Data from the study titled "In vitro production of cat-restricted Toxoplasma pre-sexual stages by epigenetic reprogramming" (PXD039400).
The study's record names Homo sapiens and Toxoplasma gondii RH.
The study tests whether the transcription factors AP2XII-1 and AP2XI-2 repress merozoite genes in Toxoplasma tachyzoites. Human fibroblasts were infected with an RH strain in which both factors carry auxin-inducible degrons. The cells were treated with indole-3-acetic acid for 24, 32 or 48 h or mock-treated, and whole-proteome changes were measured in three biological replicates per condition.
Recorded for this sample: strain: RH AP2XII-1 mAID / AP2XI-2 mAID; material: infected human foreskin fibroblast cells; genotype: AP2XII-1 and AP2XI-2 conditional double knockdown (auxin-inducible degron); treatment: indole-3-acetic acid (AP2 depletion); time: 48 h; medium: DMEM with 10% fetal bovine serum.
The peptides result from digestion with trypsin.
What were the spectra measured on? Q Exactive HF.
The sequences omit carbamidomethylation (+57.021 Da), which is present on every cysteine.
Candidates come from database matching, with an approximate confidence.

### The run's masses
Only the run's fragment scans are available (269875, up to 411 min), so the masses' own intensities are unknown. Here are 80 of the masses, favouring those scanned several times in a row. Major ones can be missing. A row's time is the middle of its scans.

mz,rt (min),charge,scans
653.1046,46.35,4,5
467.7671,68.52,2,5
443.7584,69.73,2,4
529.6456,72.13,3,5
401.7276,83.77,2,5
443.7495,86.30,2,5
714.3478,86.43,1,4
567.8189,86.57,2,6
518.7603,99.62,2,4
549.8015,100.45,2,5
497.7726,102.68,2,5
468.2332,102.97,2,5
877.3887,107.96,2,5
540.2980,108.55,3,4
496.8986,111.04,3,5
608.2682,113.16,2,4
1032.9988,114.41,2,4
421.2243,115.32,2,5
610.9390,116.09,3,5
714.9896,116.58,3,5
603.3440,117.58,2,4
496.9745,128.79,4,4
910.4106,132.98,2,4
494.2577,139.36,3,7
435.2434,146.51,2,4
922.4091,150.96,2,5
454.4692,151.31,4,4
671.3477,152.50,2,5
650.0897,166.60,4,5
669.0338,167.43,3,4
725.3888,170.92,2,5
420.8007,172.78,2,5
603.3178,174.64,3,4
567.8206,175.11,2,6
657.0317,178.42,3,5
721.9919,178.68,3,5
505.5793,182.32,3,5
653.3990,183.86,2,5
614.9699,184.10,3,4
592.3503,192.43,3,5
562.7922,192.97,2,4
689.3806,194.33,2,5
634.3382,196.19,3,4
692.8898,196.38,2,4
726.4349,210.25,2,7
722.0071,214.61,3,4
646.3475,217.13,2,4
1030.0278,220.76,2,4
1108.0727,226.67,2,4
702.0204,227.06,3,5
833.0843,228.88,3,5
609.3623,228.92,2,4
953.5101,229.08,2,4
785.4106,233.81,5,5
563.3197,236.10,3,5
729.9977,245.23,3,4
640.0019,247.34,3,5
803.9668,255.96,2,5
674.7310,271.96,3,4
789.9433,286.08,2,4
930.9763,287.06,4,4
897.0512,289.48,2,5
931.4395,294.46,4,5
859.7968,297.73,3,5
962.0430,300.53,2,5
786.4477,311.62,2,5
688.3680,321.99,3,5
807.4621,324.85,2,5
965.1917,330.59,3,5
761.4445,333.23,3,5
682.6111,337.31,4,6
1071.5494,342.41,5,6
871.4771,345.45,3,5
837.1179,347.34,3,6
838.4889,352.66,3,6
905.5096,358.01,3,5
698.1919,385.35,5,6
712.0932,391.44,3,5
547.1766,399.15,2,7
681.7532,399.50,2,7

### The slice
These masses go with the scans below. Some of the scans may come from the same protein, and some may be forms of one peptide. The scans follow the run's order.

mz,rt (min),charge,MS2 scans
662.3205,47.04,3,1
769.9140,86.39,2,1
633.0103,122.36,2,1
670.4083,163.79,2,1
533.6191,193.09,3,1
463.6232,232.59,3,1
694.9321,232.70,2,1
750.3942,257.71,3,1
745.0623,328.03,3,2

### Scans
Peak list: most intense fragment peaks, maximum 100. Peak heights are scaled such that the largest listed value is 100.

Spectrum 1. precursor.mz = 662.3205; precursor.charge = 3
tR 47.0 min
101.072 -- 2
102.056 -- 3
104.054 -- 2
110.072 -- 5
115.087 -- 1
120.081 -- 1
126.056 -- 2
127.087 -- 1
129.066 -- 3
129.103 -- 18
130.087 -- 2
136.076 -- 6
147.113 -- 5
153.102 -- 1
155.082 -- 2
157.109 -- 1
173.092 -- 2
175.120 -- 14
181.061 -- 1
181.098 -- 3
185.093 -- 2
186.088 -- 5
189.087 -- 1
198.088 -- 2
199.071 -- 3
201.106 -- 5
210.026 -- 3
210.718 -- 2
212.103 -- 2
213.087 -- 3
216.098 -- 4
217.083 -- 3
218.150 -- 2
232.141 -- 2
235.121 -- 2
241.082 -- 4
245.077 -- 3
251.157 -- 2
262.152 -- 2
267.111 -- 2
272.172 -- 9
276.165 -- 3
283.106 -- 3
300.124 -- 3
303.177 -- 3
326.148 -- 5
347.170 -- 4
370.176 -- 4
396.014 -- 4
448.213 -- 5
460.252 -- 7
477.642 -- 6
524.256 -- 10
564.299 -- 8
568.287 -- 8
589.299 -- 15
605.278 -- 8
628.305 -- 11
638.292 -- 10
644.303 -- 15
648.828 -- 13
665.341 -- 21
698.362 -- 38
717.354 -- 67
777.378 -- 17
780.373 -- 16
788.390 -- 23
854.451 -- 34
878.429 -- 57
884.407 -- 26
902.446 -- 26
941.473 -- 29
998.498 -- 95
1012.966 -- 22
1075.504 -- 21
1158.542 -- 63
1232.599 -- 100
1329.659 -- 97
Possible sequences:
1. MPPGGNTPPHGSGVGPGQSPR via the M+1 peak | confident, 98%
Labelled peaks: [(175.120, "y1"), (272.172, "y2"), (698.362, "y7"), (854.451, "y9"), (941.473, "y10"), (998.498, "y11"), (568.287, "y12++"), (1232.599, "y13"), (1329.659, "y14"), (665.341, "y14++"), (878.429, "y19++"), (326.148, "b3"), (157.109, "y1-H2O"), (201.106, "a2"), (127.087, "int. PG-CO"), (155.082, "int. PG"), (185.093, "int. SP"), (186.088, "int. GQ"), (198.088, "int. NT-H2O"), (212.103, "int. PGG"), (216.098, "int. NT"), (235.121, "int. PH"), (101.072, "immonium Q"), (104.054, "immonium M"), (110.072, "immonium H")]

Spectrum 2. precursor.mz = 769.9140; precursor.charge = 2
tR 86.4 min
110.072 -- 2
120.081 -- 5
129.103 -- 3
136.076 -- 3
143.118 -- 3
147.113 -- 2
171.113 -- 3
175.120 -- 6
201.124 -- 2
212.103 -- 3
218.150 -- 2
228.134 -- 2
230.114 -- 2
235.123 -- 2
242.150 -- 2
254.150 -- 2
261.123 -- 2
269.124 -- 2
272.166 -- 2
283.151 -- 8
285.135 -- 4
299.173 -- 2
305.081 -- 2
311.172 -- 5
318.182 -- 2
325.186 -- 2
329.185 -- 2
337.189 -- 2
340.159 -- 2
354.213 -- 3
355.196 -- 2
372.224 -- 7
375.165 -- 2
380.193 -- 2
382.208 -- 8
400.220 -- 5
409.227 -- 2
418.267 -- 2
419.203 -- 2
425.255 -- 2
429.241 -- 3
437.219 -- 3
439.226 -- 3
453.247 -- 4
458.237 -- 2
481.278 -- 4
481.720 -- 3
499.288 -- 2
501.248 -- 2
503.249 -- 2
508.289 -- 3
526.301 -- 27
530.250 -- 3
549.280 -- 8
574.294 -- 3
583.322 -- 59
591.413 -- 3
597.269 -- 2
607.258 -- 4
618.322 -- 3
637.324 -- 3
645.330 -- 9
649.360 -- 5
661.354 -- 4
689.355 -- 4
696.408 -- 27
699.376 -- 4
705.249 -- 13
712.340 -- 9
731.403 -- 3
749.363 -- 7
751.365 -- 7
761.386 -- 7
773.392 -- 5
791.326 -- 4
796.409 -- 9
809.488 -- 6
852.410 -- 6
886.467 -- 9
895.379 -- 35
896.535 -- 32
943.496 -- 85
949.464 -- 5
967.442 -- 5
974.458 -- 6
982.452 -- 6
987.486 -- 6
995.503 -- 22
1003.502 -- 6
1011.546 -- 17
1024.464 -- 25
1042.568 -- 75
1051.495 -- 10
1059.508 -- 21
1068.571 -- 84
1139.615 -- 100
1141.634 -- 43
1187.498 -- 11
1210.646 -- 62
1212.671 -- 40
Possible sequences:
1. GLGTAAGDSLLGPGPGAK | confident, 99%
Labelled peaks: [(147.113, "y1"), (218.150, "y2"), (372.224, "y4"), (429.241, "y5"), (526.301, "y6"), (583.322, "y7"), (696.408, "y8"), (809.488, "y9"), (896.535, "y10"), (1011.546, "y11"), (1068.571, "y12"), (1139.615, "y13"), (1210.646, "y14"), (171.113, "b2"), (228.134, "b3"), (329.185, "b4"), (400.220, "b5"), (129.103, "y1-H2O"), (201.124, "y2-NH3"), (354.213, "y4-H2O"), (355.196, "y4-NH3"), (311.172, "b4-H2O"), (382.208, "b5-H2O"), (453.247, "b6-H2O"), (995.503, "b12-H2O"), (143.118, "a2"), (212.103, "int. GPG"), (230.114, "int. GTA"), (325.186, "int. LGPG"), (380.193, "int. PGPGA")]

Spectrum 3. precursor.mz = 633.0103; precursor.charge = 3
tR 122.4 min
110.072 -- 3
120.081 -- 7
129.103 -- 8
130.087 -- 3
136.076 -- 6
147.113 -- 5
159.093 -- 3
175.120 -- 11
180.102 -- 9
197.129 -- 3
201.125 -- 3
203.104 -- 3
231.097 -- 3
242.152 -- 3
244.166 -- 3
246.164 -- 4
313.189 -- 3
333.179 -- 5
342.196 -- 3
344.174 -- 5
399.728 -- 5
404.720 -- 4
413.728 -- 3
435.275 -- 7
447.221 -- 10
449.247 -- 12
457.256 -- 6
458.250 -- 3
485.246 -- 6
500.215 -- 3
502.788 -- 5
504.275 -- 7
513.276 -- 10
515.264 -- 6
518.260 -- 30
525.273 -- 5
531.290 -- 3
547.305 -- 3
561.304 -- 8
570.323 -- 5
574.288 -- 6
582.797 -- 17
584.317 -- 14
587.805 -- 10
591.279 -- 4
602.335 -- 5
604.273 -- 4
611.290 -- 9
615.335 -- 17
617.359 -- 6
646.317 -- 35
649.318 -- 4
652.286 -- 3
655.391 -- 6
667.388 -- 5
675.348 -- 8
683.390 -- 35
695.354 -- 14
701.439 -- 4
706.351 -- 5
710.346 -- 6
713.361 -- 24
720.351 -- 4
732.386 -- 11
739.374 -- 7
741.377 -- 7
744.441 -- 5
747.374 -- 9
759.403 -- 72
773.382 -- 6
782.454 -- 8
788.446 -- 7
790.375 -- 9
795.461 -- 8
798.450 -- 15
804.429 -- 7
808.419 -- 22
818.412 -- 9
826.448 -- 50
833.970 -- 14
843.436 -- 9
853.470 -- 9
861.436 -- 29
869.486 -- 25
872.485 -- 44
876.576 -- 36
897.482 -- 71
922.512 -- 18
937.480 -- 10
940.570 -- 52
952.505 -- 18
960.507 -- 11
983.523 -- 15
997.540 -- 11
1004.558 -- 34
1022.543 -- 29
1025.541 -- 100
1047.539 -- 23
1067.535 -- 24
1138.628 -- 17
Possible sequences:
1. TEQRPTLAQLLQANGEK | confident, 99%
Labelled peaks: [(147.113, "y1"), (333.179, "y3"), (447.221, "y4"), (518.260, "y5"), (646.317, "y6"), (759.403, "y7"), (872.485, "y8"), (833.970, "y15++"), (231.097, "b2"), (515.264, "b4"), (713.361, "b6"), (826.448, "b7"), (413.728, "b7++"), (897.482, "b8"), (449.247, "b8++"), (1025.541, "b9"), (513.276, "b9++"), (1138.628, "b10"), (129.103, "y1-H2O"), (130.087, "y1-NH3"), (983.523, "y9-NH3"), (584.317, "y11-NH3++"), (695.354, "b6-H2O"), (404.720, "b7-H2O++"), (504.275, "b9-H2O++"), (561.304, "b10-NH3++"), (617.359, "b11-H2O++"), (203.104, "a2"), (798.450, "a7"), (869.486, "a8"), (242.152, "int. QL"), (313.189, "int. LAQ")]

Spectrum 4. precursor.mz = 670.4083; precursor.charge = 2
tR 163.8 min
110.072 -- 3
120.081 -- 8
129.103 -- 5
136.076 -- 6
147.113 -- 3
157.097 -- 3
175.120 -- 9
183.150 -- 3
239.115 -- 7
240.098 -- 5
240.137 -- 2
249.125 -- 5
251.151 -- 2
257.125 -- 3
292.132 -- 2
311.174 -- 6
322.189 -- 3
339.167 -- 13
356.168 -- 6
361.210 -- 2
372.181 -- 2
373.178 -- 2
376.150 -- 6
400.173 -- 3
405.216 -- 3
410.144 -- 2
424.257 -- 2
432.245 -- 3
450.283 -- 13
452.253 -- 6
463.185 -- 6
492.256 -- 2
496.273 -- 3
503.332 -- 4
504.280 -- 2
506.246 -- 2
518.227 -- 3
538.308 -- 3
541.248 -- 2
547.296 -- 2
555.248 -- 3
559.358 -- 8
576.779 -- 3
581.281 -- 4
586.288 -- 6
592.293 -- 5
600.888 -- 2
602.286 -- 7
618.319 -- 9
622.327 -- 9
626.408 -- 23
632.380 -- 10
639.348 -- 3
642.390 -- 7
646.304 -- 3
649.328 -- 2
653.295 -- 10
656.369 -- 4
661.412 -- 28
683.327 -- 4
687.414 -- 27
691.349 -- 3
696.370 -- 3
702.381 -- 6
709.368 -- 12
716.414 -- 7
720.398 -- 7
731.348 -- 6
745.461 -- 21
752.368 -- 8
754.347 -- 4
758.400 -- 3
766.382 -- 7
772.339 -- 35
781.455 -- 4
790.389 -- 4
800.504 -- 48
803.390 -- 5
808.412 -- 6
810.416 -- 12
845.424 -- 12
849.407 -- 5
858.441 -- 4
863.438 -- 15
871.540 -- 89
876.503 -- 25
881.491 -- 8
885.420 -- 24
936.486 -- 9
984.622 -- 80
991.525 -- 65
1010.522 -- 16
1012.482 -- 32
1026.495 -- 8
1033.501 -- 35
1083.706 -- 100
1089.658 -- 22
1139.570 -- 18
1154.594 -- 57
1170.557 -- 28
Possible sequences:
1. QQVLALQSALLR | confident, 99%
Labelled peaks: [(175.120, "y1"), (559.358, "y5"), (687.414, "y6"), (800.504, "y7"), (871.540, "y8"), (984.622, "y9"), (1083.706, "y10"), (257.125, "b2"), (781.455, "b7"), (239.115, "b2-H2O"), (240.098, "b2-NH3"), (339.167, "b3-NH3"), (452.253, "b4-NH3"), (661.412, "prec-H2O++")]

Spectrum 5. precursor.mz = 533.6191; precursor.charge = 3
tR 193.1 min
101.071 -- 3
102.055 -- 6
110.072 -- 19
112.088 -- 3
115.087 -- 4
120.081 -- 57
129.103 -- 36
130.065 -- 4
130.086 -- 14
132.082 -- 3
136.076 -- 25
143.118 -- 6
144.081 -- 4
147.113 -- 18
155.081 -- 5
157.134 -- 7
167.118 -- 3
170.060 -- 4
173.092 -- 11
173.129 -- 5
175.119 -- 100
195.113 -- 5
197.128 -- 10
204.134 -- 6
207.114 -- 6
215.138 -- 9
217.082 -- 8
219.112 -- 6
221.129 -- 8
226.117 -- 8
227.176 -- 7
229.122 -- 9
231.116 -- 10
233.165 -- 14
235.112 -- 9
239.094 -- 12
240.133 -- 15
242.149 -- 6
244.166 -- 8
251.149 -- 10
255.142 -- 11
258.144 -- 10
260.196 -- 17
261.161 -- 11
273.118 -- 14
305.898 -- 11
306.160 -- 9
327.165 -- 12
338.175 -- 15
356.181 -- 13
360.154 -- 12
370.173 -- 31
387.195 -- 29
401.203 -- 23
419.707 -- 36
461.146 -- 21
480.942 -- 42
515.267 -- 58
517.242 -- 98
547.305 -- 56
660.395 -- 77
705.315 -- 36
Possible sequences: unknown

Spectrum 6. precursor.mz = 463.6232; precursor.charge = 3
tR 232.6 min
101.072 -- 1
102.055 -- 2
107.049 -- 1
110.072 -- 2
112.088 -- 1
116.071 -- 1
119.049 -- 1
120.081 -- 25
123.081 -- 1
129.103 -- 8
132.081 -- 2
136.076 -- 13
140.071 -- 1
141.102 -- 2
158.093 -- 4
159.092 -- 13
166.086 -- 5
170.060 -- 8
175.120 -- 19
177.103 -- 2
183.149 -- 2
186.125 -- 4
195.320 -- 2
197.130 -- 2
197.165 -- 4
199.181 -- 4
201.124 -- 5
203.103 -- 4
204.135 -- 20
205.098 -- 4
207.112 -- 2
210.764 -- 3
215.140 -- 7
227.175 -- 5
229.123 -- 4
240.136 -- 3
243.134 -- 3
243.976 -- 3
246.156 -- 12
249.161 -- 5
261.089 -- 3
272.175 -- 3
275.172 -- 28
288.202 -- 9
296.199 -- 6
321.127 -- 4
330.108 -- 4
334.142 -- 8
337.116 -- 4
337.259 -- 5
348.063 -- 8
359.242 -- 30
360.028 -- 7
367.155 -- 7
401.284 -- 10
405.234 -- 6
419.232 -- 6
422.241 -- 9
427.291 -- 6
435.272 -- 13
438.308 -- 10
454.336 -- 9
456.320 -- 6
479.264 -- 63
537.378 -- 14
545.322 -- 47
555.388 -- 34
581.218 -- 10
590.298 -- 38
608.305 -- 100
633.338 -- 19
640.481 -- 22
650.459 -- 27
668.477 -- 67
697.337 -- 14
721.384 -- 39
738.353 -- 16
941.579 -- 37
Possible sequences:
1. KLLVTLIEGFAGK | confident, 99%
Labelled peaks: [(204.135, "y2"), (275.172, "y3"), (422.241, "y4"), (479.264, "y5"), (240.136, "y5++"), (608.305, "y6"), (721.384, "y7"), (454.336, "b4"), (555.388, "b5"), (668.477, "b6"), (129.103, "y1-H2O"), (186.125, "y2-H2O"), (590.298, "y6-H2O"), (337.259, "b3-H2O"), (537.378, "b5-H2O"), (650.459, "b6-H2O"), (640.481, "a6"), (177.103, "int. GF-CO"), (197.130, "int. TL-H2O"), (199.181, "int. LL-CO"), (201.124, "int. VT"), (205.098, "int. GF"), (215.140, "int. TL"), (227.175, "int. LL"), (243.134, "int. IE"), (334.142, "int. EGF"), (427.291, "int. LLVT"), (102.055, "immonium E"), (120.081, "immonium F")]

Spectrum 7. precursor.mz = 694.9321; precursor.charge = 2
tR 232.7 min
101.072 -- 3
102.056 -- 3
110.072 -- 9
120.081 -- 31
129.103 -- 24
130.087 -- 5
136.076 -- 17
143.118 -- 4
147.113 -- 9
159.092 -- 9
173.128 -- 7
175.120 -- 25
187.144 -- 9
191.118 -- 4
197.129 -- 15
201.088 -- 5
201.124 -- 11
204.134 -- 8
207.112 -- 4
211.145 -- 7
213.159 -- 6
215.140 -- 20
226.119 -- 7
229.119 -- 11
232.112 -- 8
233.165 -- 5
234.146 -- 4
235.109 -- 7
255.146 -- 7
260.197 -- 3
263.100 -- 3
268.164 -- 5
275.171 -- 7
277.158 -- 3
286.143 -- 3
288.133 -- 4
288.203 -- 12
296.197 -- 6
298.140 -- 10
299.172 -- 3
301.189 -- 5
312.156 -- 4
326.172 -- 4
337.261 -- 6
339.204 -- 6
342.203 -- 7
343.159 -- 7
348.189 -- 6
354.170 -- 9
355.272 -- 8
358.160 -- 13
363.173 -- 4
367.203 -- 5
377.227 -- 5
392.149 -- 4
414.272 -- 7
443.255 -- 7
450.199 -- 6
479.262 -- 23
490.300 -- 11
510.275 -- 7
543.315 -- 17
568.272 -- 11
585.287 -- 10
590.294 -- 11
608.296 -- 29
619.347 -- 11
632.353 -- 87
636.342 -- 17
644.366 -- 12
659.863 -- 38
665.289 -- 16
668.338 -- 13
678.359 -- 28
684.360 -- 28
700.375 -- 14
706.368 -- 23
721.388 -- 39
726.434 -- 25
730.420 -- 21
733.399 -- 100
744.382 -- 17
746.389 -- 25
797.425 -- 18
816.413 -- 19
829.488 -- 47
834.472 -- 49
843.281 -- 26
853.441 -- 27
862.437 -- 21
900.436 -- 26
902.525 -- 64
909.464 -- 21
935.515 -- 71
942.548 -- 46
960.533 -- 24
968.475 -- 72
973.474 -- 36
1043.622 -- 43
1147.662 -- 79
Same neutral mass as scan 6, at another charge and at about the same time. Recurring here: that scan's y2, y3, y5 and y7.
Possible sequences:
1. KLLVTLIEGFAGK | confident, 99%
Labelled peaks: [(147.113, "y1"), (204.134, "y2"), (275.171, "y3"), (479.262, "y5"), (721.388, "y7"), (834.472, "y8"), (935.515, "y9"), (1147.662, "y11"), (355.272, "b3"), (129.103, "y1-H2O"), (130.087, "y1-NH3"), (590.294, "y6-H2O"), (337.261, "b3-H2O"), (102.056, "immonium E"), (120.081, "immonium F")]

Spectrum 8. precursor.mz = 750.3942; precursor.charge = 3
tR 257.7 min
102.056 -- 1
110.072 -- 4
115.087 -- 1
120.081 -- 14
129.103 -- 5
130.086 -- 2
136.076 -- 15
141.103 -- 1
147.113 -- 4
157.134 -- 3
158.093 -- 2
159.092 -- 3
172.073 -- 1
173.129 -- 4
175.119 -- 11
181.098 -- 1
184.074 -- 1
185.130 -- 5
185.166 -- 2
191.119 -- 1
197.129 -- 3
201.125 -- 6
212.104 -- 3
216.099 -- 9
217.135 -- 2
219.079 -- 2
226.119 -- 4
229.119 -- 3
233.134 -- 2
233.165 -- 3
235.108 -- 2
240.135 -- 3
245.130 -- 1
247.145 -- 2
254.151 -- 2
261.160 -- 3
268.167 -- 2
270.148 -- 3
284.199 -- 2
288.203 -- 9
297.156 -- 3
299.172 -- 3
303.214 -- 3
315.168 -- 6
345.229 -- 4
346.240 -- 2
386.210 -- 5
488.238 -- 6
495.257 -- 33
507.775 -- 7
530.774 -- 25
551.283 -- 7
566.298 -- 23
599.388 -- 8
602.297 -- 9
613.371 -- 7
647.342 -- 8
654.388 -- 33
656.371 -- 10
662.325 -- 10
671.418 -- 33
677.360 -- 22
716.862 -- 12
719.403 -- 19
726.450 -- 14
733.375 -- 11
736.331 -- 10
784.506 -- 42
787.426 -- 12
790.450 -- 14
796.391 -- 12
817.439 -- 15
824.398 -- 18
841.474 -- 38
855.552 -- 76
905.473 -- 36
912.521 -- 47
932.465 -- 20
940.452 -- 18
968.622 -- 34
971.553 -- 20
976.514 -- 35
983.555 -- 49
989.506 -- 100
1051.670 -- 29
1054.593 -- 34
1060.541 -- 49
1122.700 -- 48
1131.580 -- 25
Possible sequences:
1. TRPVSLYDGAAAAADIM[Oxidation]EILR | confident, 99%
Labelled peaks: [(175.119, "y1"), (288.203, "y2"), (677.360, "y5"), (790.450, "y6"), (905.473, "y7"), (976.514, "y8"), (716.862, "y14++"), (654.388, "b6"), (989.506, "b9"), (495.257, "b9++"), (1060.541, "b10"), (530.774, "b10++"), (1131.580, "b11"), (566.298, "b11++"), (158.093, "y1-NH3"), (613.371, "y5-CH4SO"), (726.450, "y6-CH4SO"), (841.474, "y7-CH4SO"), (912.521, "y8-CH4SO"), (983.555, "y9-CH4SO"), (1054.593, "y10-CH4SO"), (551.283, "y10-NH3++"), (102.056, "immonium E"), (136.076, "immonium Y")]
Looks chimeric with: TNVAM[Oxidation]LAILNVIGR/2 at m/z 750.93, with b2 216.099, b3 315.168, y6 671.418, y7 784.506, y9 968.622

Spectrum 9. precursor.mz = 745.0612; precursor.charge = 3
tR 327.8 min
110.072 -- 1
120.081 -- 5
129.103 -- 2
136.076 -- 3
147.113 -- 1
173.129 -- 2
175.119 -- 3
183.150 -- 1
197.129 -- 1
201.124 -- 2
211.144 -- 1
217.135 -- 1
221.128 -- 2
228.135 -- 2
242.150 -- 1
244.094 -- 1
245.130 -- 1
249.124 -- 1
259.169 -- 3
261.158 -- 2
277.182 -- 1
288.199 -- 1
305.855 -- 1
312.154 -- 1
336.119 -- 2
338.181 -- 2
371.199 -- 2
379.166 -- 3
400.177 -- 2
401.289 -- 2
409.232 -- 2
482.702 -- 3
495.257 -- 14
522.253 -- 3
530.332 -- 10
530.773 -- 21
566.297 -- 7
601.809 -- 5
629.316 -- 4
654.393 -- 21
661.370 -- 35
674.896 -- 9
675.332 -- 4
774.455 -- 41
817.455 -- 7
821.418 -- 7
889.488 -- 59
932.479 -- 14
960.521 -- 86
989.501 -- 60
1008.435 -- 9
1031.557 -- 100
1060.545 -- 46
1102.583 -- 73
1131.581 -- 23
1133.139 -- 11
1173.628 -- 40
Relative to scan 8, the neutral mass is about 16.00 Da lighter. The peaks in common include that scan's b9, b9++, b10, b10++, b11, b11++, y1 and y2. Moved by the same mass: that scan's y5 to 661.370, y6 to 774.455, y7 to 889.488, y8 to 960.521.
Possible sequences:
1. TRPVSLYDGAAAAADIMEILR | confident, 99%
Labelled peaks: [(175.119, "y1"), (288.199, "y2"), (401.289, "y3"), (530.332, "y4"), (661.370, "y5"), (774.455, "y6"), (889.488, "y7"), (960.521, "y8"), (1031.557, "y9"), (1102.583, "y10"), (1173.628, "y11"), (654.393, "b6"), (817.455, "b7"), (409.232, "b7++"), (932.479, "b8"), (989.501, "b9"), (495.257, "b9++"), (1060.545, "b10"), (530.773, "b10++"), (1131.581, "b11"), (566.297, "b11++"), (601.809, "b12++"), (338.181, "b3-NH3"), (522.253, "b10-NH3++"), (173.129, "int. SL-CO"), (197.129, "int. PV"), (201.124, "int. SL"), (244.094, "int. DGA"), (245.130, "int. IM"), (336.119, "int. YDG"), (675.332, "int. PVSLYD"), (136.076, "immonium Y")]

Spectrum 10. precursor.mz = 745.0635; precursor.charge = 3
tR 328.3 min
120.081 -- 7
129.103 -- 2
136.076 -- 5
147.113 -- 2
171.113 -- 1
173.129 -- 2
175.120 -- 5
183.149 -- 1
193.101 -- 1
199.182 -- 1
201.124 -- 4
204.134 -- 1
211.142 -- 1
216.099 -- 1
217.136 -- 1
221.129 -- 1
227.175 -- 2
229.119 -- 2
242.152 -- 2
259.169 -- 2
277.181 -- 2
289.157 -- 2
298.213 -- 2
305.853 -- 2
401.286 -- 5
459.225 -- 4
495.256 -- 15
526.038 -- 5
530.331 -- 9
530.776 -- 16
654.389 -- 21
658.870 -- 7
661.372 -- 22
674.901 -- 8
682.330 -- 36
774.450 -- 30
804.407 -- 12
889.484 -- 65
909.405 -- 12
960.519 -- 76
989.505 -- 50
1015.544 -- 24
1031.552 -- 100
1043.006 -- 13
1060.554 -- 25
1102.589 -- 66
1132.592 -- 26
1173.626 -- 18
Same precursor as scan 9. Shared peaks include that scan's y4, y5, y6, y7, y8, y9, y10 and y11.
Possible sequences:
1. TRPVSLYDGAAAAADIMEILR | confident, 99%
Labelled peaks: [(175.120, "y1"), (401.286, "y3"), (530.331, "y4"), (661.372, "y5"), (774.450, "y6"), (889.484, "y7"), (960.519, "y8"), (1031.552, "y9"), (1102.589, "y10"), (1173.626, "y11"), (654.389, "b6"), (989.505, "b9"), (495.256, "b9++"), (1060.554, "b10"), (530.776, "b10++"), (173.129, "int. SL-CO"), (199.182, "int. IL-CO"), (201.124, "int. SL"), (227.175, "int. IL"), (229.119, "int. DI"), (136.076, "immonium Y")]

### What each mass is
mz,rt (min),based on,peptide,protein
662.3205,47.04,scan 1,MPPGGNTPPHGSGVGPGQSPR via the M+1 peak,Transcription factor E(Y)2 (V5B4N7)
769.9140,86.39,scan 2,GLGTAAGDSLLGPGPGAK,RNA recognition motif-containing protein (B9QGP7)
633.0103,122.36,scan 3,TEQRPTLAQLLQANGEK,Transcription factor E(Y)2 (V5B4N7)
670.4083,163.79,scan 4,QQVLALQSALLR,RNA recognition motif-containing protein (B9QGP7)
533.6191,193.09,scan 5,unassigned,-
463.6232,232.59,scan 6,KLLVTLIEGFAGK,Transcription factor E(Y)2 (V5B4N7)
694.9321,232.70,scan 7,KLLVTLIEGFAGK,Transcription factor E(Y)2 (V5B4N7)
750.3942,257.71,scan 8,TRPVSLYDGAAAAADIM[Oxidation]EILR,RNA recognition motif-containing protein (B9QGP7)
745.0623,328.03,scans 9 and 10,TRPVSLYDGAAAAADIMEILR,RNA recognition motif-containing protein (B9QGP7)

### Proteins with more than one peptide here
- Scans 1, 3, 6 and 7: 3 peptides of Transcription factor E(Y)2 (BN1205_035355, V5B4N7, Toxoplasma gondii). These scans cover residues 34-54, 241-257 and 317-329 of its 1005 residues.
- Scans 2, 4, 8, 9 and 10: 3 peptides of RNA recognition motif-containing protein (BN1205_032080, B9QGP7, Toxoplasma gondii). These scans cover residues 131-148, 172-192 and 597-608 of its 615 residues.